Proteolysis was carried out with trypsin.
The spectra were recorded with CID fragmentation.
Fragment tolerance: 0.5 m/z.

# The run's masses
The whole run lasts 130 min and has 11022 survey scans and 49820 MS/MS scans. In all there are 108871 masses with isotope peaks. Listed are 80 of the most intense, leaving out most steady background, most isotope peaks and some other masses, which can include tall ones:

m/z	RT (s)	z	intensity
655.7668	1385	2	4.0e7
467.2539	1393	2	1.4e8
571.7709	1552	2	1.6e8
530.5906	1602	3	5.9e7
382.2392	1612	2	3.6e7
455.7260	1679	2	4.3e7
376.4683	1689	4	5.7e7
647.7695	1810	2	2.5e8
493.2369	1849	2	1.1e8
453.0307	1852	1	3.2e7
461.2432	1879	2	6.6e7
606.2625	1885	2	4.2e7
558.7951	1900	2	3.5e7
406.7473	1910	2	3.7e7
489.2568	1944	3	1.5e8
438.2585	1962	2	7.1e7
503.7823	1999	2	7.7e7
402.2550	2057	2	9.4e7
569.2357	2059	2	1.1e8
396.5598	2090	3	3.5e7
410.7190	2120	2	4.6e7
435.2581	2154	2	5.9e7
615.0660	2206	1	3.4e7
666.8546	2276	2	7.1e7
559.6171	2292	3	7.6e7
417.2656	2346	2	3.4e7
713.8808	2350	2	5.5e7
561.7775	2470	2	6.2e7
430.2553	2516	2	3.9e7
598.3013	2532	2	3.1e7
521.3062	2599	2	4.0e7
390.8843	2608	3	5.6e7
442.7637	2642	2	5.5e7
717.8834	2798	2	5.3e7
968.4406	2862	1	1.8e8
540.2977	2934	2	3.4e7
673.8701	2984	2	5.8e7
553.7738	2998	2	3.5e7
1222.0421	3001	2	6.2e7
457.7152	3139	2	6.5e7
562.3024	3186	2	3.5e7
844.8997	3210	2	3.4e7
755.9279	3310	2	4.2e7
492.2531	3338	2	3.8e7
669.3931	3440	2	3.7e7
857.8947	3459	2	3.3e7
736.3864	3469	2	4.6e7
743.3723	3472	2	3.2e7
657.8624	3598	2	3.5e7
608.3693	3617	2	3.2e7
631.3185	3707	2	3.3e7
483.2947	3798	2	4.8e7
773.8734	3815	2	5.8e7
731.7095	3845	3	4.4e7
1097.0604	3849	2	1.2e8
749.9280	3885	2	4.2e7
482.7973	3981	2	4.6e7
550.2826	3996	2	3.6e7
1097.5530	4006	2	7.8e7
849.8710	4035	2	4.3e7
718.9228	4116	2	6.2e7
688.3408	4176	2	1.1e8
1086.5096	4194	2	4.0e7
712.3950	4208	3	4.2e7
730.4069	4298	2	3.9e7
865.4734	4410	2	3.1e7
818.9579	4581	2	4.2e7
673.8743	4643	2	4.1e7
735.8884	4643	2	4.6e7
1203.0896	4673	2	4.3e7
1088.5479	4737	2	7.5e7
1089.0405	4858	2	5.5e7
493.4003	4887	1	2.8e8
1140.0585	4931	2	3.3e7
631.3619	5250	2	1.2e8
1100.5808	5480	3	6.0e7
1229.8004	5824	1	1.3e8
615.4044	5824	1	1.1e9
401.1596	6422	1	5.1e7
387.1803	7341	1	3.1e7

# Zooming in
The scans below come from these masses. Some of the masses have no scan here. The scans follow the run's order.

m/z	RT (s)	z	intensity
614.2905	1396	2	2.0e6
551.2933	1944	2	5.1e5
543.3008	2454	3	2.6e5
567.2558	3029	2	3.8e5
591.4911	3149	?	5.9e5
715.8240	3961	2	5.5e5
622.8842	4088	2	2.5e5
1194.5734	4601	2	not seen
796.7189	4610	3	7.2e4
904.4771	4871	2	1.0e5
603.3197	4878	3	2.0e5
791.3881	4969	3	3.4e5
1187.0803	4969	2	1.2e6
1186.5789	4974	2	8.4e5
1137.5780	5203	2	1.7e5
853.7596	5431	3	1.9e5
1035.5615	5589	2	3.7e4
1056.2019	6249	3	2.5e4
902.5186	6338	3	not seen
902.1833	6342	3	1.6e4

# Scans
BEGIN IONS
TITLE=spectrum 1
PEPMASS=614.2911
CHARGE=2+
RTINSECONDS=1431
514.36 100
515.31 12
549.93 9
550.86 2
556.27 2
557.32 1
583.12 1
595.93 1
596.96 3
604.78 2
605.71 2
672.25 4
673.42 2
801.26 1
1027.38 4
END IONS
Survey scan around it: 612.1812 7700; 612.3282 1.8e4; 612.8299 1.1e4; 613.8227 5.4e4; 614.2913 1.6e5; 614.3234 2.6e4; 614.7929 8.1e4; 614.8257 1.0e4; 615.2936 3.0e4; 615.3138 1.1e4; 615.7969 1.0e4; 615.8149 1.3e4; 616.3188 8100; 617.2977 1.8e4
Proposed peptides:
- AEPEEPAVEEK (90%)
What each peak is: 672.25 [y6], 1027.38 [y9 +PEE], 514.36 [y9++]

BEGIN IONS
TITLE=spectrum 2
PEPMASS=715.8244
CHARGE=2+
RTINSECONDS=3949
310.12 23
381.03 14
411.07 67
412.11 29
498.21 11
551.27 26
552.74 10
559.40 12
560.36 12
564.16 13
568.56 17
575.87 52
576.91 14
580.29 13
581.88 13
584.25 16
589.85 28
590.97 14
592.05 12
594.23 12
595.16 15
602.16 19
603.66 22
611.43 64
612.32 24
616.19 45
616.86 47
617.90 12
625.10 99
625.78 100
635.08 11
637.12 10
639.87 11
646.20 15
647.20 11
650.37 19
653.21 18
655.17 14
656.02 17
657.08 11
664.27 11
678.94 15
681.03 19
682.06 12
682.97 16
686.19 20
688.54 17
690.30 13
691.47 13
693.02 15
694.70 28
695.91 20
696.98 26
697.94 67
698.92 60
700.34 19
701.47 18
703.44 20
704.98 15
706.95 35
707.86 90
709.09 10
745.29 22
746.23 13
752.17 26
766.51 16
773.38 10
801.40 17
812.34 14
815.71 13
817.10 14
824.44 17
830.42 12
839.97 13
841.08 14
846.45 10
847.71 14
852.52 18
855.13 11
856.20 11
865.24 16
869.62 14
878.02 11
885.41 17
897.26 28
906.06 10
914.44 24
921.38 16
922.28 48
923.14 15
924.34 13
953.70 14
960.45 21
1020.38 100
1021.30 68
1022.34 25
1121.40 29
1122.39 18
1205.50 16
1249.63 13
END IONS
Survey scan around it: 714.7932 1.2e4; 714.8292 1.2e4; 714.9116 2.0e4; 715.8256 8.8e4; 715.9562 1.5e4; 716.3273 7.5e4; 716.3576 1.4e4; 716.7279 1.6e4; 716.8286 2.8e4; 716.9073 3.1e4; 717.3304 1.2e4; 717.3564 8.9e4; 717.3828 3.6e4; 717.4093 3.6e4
Proposed peptides: no peptide assigned

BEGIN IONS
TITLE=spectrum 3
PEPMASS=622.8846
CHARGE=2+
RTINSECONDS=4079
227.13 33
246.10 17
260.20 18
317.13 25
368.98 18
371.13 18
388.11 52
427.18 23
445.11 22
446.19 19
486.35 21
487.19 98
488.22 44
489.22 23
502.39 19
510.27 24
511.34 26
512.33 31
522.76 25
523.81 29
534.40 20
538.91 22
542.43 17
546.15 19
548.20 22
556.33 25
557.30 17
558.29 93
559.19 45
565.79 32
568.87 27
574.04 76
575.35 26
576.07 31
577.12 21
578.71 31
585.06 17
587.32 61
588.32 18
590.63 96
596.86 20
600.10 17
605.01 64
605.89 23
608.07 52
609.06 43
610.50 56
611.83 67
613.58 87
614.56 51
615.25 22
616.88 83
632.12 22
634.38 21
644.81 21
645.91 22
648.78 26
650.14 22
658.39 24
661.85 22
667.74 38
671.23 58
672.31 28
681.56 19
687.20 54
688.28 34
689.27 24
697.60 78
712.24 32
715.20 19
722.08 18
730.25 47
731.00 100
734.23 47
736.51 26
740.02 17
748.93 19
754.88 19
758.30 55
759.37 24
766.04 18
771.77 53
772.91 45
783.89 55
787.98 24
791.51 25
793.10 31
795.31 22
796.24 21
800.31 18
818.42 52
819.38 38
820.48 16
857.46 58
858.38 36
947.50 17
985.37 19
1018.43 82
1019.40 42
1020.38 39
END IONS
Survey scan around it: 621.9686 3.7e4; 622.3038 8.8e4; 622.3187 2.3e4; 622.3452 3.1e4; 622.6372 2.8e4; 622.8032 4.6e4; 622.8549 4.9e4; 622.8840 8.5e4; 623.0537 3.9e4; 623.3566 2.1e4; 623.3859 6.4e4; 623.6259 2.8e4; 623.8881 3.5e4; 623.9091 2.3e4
Proposed peptides:
- ILAEFIAVQLK (99%)
What each peak is: 260.20 [y2 +LK], 388.11 [y3 +Q], 487.19 [y4 +V], 558.29 [y5 +A], 671.23 [y6 +I], 818.42 [y7 +F], 947.50 [y8 +E], 1018.43 [y9 +A], 227.13 [b2 +IL], 427.18 [b4 +AE], 574.04 [b5 +F], 687.20 [b6 +I], 758.30 [b7 +A], 857.46 [b8 +V], 985.37 [b9 +Q], 371.13 [y3-NH3], 613.58 [p-H2O++], 559.19 [y5 iso1], 672.31 [y6 iso1], 759.37 [b7 iso1], 858.38 [b8 iso1], 1019.40 [y9 iso1]

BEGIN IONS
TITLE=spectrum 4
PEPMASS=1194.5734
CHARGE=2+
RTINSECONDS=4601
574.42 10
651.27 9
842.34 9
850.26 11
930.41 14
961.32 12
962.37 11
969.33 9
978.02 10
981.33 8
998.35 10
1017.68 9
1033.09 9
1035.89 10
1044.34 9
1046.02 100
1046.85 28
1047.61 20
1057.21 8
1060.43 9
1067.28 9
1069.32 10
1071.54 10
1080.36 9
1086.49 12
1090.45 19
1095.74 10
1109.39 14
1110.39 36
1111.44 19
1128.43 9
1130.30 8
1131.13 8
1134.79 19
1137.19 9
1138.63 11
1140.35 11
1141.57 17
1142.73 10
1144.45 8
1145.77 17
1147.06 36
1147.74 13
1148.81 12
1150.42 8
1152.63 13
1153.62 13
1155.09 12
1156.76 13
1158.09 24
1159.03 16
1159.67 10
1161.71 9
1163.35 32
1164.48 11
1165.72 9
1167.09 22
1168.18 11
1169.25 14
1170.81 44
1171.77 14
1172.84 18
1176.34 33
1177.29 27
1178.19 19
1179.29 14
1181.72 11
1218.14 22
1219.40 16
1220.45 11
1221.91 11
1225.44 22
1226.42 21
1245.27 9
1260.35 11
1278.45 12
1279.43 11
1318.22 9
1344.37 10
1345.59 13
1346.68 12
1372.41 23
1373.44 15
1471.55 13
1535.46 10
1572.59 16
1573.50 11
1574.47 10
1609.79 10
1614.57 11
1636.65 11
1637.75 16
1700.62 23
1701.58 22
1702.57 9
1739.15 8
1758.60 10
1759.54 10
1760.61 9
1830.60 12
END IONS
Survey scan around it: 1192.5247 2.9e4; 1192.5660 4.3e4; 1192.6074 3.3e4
Proposed peptides:
- GLLQFAGETVM[Oxidation]DPYAQFEVEK (99%)
What each peak is: 651.27 [y5], 850.26 [y7 +AQ], 1110.39 [y9 +PY], 1225.44 [y10 +D], 1372.41 [y11 +M[Oxidation]], 1471.55 [y12 +V], 1572.59 [y13 +T], 1701.58 [y14 +E], 1758.60 [y15 +G], 1109.39 [y19++], 1163.35 [b11], 1278.45 [b12 +D], 998.35 [b10-H2O], 1111.44 [y9 iso1], 1164.48 [b11 iso1], 1226.42 [y10 iso1], 1279.43 [b12 iso1], 1373.44 [y11 iso1], 1573.50 [y13 iso1], 1702.57 [y14 iso1], 1759.54 [y15 iso1]

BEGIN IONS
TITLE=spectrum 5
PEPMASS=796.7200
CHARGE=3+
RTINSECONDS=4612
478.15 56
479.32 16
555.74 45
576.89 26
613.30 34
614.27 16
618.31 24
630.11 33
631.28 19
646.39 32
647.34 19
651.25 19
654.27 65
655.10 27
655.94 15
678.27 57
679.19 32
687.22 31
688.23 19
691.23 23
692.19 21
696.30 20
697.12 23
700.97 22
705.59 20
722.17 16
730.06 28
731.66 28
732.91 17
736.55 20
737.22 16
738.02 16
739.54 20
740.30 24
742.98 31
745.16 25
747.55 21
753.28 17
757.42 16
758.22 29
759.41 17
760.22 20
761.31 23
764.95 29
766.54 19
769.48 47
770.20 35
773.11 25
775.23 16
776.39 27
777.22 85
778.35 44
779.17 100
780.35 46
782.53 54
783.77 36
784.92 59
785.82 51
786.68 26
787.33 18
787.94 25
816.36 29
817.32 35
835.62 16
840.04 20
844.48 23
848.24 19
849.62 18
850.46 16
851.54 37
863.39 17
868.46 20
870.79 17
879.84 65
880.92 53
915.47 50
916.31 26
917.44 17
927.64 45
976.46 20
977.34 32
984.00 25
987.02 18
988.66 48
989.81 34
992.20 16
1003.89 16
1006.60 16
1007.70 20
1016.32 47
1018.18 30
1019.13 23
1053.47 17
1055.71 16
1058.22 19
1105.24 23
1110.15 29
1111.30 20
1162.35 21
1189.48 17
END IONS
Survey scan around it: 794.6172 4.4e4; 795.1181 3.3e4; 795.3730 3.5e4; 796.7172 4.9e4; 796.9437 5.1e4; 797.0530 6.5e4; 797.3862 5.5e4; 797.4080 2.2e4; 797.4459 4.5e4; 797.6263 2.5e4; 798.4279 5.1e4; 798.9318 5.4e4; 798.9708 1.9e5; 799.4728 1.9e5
Proposed peptides:
- GLLQFAGETVM[Oxidation]DPYAQFEVEK (99%)
What each peak is: 651.25 [y5], 779.17 [y6 +Q], 613.30 [y10++], 851.54 [y14++], 879.84 [y15++ +G], 915.47 [y16++ +A], 988.66 [y17++ +F], 630.11 [b6], 687.22 [b7 +G], 816.36 [b8 +E], 1016.32 [b10 +TV], 770.20 [b14++], 780.35 [y6 iso1]

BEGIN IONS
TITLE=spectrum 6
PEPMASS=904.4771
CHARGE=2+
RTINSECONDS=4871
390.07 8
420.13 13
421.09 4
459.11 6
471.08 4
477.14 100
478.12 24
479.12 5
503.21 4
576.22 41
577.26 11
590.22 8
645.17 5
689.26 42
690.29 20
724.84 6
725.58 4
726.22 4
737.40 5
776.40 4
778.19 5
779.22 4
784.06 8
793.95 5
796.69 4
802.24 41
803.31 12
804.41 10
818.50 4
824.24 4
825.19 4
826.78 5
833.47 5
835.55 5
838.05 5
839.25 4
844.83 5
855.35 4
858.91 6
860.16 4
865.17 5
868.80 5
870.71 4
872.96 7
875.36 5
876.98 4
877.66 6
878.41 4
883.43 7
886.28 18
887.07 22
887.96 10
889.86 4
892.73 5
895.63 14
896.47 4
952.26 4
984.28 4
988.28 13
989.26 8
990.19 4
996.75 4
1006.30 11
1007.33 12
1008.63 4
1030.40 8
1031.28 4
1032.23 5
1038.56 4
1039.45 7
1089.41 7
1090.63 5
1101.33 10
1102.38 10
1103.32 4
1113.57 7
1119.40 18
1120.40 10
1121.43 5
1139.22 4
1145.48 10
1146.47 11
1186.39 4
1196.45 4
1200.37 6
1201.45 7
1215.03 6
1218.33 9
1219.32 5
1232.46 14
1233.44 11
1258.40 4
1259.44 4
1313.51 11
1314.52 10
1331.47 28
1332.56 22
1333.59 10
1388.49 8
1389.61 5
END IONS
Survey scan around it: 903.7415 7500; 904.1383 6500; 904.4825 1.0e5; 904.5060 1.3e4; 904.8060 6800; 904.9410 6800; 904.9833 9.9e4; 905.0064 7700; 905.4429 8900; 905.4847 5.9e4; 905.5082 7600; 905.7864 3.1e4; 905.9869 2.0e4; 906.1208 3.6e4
Proposed peptides:
- LSFSDLDEVILVGGSTR (50%)
- LSFSDIDEVILVGGSTR (50%)
The sequence fits with Ile and with Leu.
What each peak is for the leading candidate: 420.13 [y4], 477.14 [y5 +G], 576.22 [y6 +V], 689.26 [y7 +L], 802.24 [y8 +I], 1030.40 [y10 +EV], 1145.48 [y11 +D], 778.19 [b7], 1006.30 [b9 +EV], 1119.40 [b10 +I], 1232.46 [b11 +L], 1331.47 [b12 +V], 1388.49 [b13 +G], 459.11 [y5-H2O], 883.43 [y9-H2O], 645.17 [b6-H2O], 988.28 [b9-H2O], 1101.33 [b10-H2O], 1313.51 [b12-H2O], 895.63 [p-H2O++], 421.09 [y4 iso1], 478.12 [y5 iso1], 577.26 [y6 iso1], 690.29 [y7 iso1], 803.31 [y8 iso1], 989.26 [b9-H2O iso1], 1031.28 [y10 iso1], 1120.40 [b10 iso1], 1233.44 [b11 iso1], 1314.52 [b12-H2O iso1], 1332.56 [b12 iso1], 1389.61 [b13 iso1]

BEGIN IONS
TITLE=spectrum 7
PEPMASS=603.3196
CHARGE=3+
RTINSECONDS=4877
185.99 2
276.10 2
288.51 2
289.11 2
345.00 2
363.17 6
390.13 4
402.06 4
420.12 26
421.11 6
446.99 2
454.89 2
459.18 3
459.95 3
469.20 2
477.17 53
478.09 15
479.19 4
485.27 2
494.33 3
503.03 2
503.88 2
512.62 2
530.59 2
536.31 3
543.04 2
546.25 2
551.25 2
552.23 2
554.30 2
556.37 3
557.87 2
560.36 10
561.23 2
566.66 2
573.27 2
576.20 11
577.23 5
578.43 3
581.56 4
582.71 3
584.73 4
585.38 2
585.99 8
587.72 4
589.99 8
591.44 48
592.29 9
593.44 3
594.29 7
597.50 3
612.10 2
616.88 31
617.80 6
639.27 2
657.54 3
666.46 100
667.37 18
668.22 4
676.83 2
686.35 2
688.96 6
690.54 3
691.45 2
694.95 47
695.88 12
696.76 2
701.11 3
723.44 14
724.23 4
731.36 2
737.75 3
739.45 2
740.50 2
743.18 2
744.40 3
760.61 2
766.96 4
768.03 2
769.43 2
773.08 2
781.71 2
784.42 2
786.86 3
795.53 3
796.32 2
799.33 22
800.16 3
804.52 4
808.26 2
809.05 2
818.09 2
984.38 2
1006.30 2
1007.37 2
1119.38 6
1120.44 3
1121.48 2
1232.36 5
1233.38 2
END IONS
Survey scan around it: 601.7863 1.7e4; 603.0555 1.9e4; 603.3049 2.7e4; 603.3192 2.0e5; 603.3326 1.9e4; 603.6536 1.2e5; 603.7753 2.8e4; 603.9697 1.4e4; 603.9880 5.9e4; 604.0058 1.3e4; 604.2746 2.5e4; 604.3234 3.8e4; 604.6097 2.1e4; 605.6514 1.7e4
Proposed peptides:
- LSFSDLDEVILVGGSTR (50%)
- LSFSDIDEVILVGGSTR (50%)
The sequence fits with Ile and with Leu.
What each peak is for the leading candidate: 363.17 [y3 +STR], 420.12 [y4 +G], 477.17 [y5 +G], 576.20 [y6 +V], 804.52 [y15++], 1006.30 [b9], 1119.38 [b10 +I], 560.36 [b10++], 616.88 [b11++ +L], 666.46 [b12++ +V], 694.95 [b13++ +G], 723.44 [b14++ +G], 459.18 [y5-H2O], 421.11 [y4 iso1], 478.09 [y5 iso1], 577.23 [y6 iso1], 1120.44 [b10 iso1]

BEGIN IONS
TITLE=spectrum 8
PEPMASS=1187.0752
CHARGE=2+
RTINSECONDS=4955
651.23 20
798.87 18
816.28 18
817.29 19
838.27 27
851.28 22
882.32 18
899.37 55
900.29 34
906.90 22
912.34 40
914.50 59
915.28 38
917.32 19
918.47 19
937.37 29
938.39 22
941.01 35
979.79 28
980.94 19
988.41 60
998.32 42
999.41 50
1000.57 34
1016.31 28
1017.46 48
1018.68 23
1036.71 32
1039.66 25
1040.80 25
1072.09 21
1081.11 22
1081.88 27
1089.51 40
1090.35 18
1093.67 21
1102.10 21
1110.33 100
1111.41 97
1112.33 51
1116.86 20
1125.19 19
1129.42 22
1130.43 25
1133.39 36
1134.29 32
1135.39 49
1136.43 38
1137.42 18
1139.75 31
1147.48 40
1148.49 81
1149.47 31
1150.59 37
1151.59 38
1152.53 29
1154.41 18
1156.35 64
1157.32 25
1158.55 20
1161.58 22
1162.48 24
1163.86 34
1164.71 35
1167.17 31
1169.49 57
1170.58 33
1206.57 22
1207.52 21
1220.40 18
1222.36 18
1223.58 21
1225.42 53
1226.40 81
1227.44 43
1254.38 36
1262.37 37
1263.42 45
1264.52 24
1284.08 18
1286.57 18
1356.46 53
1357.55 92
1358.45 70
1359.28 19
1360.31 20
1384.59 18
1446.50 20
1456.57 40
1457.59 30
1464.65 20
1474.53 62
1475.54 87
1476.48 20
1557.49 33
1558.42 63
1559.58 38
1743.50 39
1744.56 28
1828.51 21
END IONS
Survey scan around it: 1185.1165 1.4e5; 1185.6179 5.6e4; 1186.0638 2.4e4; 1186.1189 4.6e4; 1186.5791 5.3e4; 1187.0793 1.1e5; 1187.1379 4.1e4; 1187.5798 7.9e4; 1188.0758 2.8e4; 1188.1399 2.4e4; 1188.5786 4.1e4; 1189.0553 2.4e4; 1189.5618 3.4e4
Relative to scan 4, the neutral mass is about 15.00 Da lighter. Shared peaks include that scan's y5. Moved by the same mass, divided by the ion's charge: that scan's y11 to 1357.55, y12 to 1456.57, y13 to 1557.49, y15 to 1743.50, y19++ to 1102.10.
Proposed peptides:
- GLLQFAGETVMDPYAQ[Deamidated]FEVEK (90%)
What each peak is: 651.23 [y5], 851.28 [y7 +AQ[Deamidated]], 1226.40 [y10 +DPY], 1357.55 [y11 +M], 1456.57 [y12 +V], 1557.49 [y13 +T], 1743.50 [y15 +GE], 1102.10 [y19++], 816.28 [b8], 917.32 [b9 +T], 1016.31 [b10 +V], 1147.48 [b11 +M], 1262.37 [b12 +D], 899.37 [b9-H2O], 1129.42 [b11-H2O], 1130.43 [b11-NH3], 900.29 [b9-H2O iso1], 1227.44 [y10 iso1], 1358.45 [y11 iso1], 1457.59 [y12 iso1], 1744.56 [y15 iso1]

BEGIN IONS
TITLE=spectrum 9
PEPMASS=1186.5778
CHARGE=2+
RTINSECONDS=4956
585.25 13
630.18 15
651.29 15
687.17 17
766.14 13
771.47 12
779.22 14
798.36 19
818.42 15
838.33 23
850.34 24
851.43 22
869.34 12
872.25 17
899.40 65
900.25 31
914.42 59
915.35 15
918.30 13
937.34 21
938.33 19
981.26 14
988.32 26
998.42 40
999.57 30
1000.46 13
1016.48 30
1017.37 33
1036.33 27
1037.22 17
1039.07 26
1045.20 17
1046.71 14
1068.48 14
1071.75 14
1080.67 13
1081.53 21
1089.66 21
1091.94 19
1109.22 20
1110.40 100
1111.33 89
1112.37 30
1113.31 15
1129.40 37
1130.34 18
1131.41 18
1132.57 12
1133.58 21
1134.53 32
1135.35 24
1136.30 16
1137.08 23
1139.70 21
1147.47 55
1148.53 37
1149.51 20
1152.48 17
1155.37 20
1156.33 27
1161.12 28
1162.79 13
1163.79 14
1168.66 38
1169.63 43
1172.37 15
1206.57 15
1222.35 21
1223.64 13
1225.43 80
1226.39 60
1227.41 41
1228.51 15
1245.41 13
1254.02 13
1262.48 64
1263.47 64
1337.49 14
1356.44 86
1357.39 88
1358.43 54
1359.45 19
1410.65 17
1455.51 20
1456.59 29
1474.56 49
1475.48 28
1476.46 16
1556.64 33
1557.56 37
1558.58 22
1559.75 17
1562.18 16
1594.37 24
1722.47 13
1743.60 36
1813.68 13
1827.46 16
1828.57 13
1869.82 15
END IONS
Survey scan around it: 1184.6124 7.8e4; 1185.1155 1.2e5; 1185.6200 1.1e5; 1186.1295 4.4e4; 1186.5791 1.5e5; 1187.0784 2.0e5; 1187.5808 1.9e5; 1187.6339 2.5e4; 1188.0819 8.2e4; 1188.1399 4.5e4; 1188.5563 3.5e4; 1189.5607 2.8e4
Compared with scan 8, the neutral mass is about 0.99 Da lighter. Recurring here: scan 8's b10, b11, b12 and y5.
Proposed peptides:
- GLLQFAGETVMDPYAQFEVEK (99%)
What each peak is: 651.29 [y5], 779.22 [y6 +Q], 850.34 [y7 +A], 1110.40 [y9 +PY], 1225.43 [y10 +D], 1356.44 [y11 +M], 1455.51 [y12 +V], 1556.64 [y13 +T], 1813.68 [y16 +AGE], 630.18 [b6], 687.17 [b7 +G], 1016.48 [b10 +ETV], 1147.47 [b11 +M], 1262.48 [b12 +D], 798.36 [b8-H2O], 899.40 [b9-H2O], 998.42 [b10-H2O], 1245.41 [b12-NH3], 900.25 [b9-H2O iso1], 999.57 [b10-H2O iso1], 1111.33 [y9 iso1], 1148.53 [b11 iso1], 1226.39 [y10 iso1], 1263.47 [b12 iso1], 1357.39 [y11 iso1], 1557.56 [y13 iso1]

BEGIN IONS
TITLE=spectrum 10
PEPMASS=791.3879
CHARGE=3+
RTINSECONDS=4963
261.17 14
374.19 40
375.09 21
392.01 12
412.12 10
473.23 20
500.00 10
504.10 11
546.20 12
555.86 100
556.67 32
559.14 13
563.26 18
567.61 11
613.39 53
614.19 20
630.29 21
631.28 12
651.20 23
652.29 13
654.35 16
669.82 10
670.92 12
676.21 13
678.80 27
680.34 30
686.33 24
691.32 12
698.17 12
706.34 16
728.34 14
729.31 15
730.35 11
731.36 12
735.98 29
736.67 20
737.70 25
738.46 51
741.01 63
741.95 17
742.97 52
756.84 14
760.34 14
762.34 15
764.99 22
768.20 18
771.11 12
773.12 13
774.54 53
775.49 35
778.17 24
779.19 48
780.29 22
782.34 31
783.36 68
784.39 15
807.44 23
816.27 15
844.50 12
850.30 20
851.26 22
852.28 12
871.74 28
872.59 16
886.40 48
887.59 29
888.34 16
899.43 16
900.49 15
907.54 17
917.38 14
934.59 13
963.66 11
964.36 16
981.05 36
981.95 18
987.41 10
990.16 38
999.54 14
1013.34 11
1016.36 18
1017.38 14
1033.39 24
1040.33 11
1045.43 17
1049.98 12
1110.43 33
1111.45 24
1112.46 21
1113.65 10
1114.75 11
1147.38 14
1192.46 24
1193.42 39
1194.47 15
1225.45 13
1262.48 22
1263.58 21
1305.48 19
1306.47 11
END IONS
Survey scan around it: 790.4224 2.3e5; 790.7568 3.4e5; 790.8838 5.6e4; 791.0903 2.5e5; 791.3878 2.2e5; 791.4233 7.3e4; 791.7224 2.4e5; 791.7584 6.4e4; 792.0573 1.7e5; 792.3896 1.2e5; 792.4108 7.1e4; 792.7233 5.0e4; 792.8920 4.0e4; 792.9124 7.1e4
Same neutral mass as scan 9, in a different charge state and at about the same time. Recurring here: that scan's b6, b12, y5, y7, y9 and y10.
Proposed peptides:
- GLLQFAGETVMDPYAQFEVEK (99%)
What each peak is: 504.10 [y4], 651.20 [y5 +F], 850.30 [y7 +AQ], 1013.34 [y8 +Y], 1110.43 [y9 +P], 555.86 [y9++], 1225.45 [y10 +D], 613.39 [y10++], 678.80 [y11++ +M], 728.34 [y12++ +V], 907.54 [y16++], 981.05 [y17++ +F], 412.12 [b4], 630.29 [b6 +FA], 917.38 [b9 +GET], 1262.48 [b12 +VMD], 680.34 [b13++ +P], 762.34 [y6-NH3 or b14++], 779.19 [y13++ or y6], 652.29 [y5 iso1], 1111.45 [y9 iso1], 1263.58 [b12 iso1]

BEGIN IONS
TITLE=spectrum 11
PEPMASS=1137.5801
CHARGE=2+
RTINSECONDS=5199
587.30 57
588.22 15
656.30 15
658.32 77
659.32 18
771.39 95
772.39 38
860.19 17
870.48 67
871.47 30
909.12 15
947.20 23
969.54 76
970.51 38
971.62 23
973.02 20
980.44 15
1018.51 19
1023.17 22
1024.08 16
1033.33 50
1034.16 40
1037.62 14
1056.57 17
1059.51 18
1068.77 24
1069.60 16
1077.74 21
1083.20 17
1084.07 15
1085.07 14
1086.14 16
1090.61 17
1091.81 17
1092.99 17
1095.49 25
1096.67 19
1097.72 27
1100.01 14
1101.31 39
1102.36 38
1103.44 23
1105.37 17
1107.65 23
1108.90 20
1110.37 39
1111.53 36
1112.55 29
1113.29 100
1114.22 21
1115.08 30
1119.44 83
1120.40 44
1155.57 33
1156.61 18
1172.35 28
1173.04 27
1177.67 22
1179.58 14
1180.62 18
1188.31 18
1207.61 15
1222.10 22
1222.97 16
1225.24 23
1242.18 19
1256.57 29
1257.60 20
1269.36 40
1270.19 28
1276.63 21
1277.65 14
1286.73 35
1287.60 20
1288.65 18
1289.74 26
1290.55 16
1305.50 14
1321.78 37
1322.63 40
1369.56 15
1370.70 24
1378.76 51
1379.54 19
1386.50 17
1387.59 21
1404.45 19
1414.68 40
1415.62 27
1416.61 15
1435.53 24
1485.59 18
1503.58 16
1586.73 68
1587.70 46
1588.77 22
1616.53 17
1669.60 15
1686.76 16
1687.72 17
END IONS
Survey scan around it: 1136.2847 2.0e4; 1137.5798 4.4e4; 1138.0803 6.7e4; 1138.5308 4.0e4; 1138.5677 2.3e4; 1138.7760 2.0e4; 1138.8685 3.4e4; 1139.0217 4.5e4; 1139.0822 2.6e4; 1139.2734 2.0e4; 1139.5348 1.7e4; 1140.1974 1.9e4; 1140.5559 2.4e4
Proposed peptides:
- TQDDEVGDGTTSVVVLAGELLR (99%)
What each peak is: 587.30 [y5], 658.32 [y6 +A], 771.39 [y7 +L], 870.48 [y8 +V], 969.54 [y9 +V], 1155.57 [y11 +SV], 1256.57 [y12 +T], 1414.68 [y14 +GT], 1586.73 [y16 +GD], 1023.17 [y20++], 860.19 [b8], 1119.44 [b11 +GTT], 1305.50 [b13 +SV], 1404.45 [b14 +V], 1503.58 [b15 +V], 1188.31 [b12-H2O], 1386.50 [b14-H2O], 1485.59 [b15-H2O], 588.22 [y5 iso1], 659.32 [y6 iso1], 772.39 [y7 iso1], 871.47 [y8 iso1], 970.51 [y9 iso1], 1120.40 [b11 iso1], 1156.61 [y11 iso1], 1257.60 [y12 iso1], 1415.62 [y14 iso1], 1587.70 [y16 iso1]

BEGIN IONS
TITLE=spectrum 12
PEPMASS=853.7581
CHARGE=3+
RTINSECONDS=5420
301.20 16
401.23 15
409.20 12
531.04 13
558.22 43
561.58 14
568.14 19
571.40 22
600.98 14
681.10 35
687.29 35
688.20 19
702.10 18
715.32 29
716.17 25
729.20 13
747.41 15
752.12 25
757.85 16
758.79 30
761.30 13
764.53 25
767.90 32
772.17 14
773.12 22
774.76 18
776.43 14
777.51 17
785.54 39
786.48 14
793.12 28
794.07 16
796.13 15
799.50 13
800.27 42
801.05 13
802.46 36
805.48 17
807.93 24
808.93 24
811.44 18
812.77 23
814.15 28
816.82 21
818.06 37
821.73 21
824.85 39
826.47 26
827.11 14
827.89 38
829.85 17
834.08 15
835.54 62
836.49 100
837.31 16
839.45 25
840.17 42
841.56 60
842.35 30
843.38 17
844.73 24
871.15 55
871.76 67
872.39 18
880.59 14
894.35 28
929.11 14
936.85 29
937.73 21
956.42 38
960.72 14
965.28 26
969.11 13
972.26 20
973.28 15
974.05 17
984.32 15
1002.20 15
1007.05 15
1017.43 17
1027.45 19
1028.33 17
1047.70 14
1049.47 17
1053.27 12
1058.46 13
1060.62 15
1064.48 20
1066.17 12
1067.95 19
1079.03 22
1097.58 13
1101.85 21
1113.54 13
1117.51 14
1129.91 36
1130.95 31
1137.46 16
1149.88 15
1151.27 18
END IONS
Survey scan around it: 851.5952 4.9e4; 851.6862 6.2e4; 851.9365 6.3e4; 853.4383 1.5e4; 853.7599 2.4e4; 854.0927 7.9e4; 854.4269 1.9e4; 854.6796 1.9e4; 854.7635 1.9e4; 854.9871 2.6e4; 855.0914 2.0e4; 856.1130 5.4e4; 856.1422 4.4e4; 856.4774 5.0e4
Proposed peptides:
- YSGVTYADLFQLASATAIEEAGGPK (65%)
- YSGISYADLFQLASATAIEEAGGPK (20%)
The fragments do not clearly separate these candidates.
What each peak is for the leading candidate: 301.20 [y3 +GPK], 558.22 [y6 +EAG], 687.29 [y7 +E], 800.27 [y8 +I], 972.26 [y10 +TA], 1117.51 [b10], 715.32 [b13++ +QLA], 758.79 [b14++ +S], 880.59 [b17++ +ATA], 1066.17 [b20++ +IEE], 1129.91 [b22++ +AG], 785.54 [b15-H2O++], 688.20 [y7 iso1], 973.28 [y10 iso1]

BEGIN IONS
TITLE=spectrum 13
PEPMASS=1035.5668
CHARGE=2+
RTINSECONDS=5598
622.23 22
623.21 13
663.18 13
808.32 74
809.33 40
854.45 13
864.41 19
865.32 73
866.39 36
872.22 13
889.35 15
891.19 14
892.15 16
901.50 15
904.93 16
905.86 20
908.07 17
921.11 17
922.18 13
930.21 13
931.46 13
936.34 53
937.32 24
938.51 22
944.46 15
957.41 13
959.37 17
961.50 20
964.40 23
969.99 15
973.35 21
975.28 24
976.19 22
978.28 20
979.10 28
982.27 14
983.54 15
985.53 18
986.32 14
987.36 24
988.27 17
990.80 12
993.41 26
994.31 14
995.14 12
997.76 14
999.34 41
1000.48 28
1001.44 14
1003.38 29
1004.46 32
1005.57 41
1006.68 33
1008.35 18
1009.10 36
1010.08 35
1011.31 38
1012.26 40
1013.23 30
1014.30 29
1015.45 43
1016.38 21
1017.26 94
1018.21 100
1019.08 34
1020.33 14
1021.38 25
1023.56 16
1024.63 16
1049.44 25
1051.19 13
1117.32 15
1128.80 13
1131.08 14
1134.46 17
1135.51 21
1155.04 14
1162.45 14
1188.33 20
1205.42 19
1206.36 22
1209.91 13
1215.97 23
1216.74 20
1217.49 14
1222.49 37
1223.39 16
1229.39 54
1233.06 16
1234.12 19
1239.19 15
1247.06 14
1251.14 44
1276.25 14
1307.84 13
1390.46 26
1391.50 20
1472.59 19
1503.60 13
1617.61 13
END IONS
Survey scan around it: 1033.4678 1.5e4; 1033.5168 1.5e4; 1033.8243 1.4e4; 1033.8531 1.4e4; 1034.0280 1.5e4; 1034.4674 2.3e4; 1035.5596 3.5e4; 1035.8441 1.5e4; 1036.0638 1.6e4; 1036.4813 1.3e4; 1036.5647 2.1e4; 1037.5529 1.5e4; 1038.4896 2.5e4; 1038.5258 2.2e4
Proposed peptides:
- GGPVAANINNLLAGWTQVFK (90%)
What each peak is: 622.23 [y5], 808.32 [y6 +W], 865.32 [y7 +G], 936.34 [y8 +A], 1049.44 [y9 +L], 1162.45 [y10 +L], 1390.46 [y12 +NN], 1503.60 [y13 +I], 1617.61 [y14 +N], 1021.38 [b11], 1134.46 [b12 +L], 1205.42 [b13 +A], 663.18 [b8-NH3], 1003.38 [b11-H2O], 809.33 [y6 iso1], 866.39 [y7 iso1], 937.32 [y8 iso1], 1391.50 [y12 iso1]

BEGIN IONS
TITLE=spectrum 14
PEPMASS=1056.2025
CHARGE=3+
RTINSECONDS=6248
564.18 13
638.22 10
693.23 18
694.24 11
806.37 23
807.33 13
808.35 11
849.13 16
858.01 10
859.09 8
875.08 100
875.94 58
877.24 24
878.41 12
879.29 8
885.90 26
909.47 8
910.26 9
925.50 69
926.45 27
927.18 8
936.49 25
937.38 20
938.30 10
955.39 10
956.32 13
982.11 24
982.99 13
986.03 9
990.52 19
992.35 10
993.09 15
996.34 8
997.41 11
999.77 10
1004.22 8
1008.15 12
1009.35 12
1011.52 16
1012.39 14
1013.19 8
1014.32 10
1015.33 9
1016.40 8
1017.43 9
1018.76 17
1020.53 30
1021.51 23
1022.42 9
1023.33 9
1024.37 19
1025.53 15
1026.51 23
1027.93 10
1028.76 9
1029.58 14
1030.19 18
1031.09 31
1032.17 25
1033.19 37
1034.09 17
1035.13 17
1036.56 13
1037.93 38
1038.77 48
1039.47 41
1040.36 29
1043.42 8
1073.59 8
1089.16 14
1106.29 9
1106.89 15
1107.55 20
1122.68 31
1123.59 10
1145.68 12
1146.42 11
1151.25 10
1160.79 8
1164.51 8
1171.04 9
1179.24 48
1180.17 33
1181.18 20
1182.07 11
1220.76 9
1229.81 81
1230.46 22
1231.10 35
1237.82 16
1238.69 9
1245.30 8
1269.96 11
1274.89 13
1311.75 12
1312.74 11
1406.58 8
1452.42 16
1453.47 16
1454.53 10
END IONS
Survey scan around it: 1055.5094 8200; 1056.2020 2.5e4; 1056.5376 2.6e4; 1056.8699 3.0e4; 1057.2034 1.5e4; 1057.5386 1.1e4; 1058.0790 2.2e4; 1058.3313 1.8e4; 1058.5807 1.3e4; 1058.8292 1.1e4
Proposed peptides:
- ELLSSYDFPGDDIPIVSGSALLALEELM[Oxidation]R (90%)
What each peak is: 564.18 [y4], 806.37 [y6 +LE], 990.52 [y8 +LA], 858.01 [y16++], 1029.58 [y19++ +DDI], 1106.89 [y21++ +PG], 955.39 [b8], 1089.16 [b21++], 1145.68 [b22++ +L], 693.23 [y5 or b6], 1237.82 [y23++ or b24++], 807.33 [y6 iso1]

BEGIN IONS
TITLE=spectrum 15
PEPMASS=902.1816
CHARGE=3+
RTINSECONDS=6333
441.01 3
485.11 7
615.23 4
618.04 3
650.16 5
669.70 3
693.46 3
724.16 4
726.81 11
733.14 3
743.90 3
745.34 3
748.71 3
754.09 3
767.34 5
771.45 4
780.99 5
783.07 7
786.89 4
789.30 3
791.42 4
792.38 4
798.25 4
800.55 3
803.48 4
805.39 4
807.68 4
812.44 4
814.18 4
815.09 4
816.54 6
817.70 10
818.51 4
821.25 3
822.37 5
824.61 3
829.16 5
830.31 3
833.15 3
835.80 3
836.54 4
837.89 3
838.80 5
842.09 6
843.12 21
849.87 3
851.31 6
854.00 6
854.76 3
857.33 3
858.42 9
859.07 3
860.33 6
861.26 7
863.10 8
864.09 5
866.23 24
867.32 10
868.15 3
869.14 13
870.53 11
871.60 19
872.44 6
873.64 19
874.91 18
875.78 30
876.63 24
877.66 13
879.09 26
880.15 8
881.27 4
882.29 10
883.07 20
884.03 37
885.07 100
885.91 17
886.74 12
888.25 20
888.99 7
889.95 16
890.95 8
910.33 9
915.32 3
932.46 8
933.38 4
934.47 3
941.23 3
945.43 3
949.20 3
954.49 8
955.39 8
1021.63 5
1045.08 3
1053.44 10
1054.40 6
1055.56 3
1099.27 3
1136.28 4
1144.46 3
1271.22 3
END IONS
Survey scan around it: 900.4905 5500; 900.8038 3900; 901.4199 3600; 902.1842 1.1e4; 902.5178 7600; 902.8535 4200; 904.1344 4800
Proposed peptides:
- VVLQNFDVLAGPVVSLVYPLYASIK (90%)
What each peak is: 791.42 [y7], 954.49 [y8 +Y], 1053.44 [y9 +V], 816.54 [b7], 817.70 [b16-H2O++], 726.81 [y13++ or b14++], 1054.40 [y9 iso1]

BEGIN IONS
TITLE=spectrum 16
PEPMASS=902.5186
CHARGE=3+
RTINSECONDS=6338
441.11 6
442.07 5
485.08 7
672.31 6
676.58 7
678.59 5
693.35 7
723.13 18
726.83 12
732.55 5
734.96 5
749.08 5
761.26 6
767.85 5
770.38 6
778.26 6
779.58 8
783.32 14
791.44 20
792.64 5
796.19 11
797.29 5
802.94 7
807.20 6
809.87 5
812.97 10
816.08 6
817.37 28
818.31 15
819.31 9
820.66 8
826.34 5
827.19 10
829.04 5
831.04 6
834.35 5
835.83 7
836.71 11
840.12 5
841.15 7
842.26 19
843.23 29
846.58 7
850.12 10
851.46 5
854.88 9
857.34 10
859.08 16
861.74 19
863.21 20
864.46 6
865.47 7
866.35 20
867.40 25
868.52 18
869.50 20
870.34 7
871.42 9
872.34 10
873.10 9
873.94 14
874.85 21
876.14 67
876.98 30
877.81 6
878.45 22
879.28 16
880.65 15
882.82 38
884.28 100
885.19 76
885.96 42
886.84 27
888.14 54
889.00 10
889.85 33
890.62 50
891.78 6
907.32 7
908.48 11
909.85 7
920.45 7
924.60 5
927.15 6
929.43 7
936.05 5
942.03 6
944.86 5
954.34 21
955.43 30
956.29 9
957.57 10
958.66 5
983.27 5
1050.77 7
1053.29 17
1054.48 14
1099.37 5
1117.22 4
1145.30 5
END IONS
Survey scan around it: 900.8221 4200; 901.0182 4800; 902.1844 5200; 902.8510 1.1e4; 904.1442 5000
Proposed peptides:
- VVLQNFDVLAGPVVSLVYPLYASIK isolated at M+1 (35%)
What each peak is: 791.44 [y7], 954.34 [y8 +Y], 876.14 [b17++], 957.57 [b18++ +Y], 726.83 [y13++ or b14++], 792.64 [y7 iso1]

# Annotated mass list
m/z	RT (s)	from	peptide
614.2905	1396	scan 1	AEPEEPAVEEK
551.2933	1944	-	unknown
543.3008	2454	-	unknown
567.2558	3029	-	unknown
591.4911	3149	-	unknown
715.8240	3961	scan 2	unknown
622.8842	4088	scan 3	ILAEFIAVQLK
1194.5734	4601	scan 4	GLLQFAGETVM[Oxidation]DPYAQFEVEK
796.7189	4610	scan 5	GLLQFAGETVM[Oxidation]DPYAQFEVEK
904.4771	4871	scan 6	LSFSDLDEVILVGGSTR (I or L uncertain)
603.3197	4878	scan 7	LSFSDLDEVILVGGSTR (I or L uncertain)
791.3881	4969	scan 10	GLLQFAGETVMDPYAQFEVEK
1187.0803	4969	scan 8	GLLQFAGETVMDPYAQ[Deamidated]FEVEK
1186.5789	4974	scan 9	GLLQFAGETVMDPYAQFEVEK
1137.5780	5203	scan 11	TQDDEVGDGTTSVVVLAGELLR
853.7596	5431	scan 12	YSGVTYADLFQLASATAIEEAGGPK (uncertain)
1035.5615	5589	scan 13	GGPVAANINNLLAGWTQVFK
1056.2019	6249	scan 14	ELLSSYDFPGDDIPIVSGSALLALEELM[Oxidation]R
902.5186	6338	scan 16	VVLQNFDVLAGPVVSLVYPLYASIK isolated at M+1 (only a guess)
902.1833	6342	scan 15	VVLQNFDVLAGPVVSLVYPLYASIK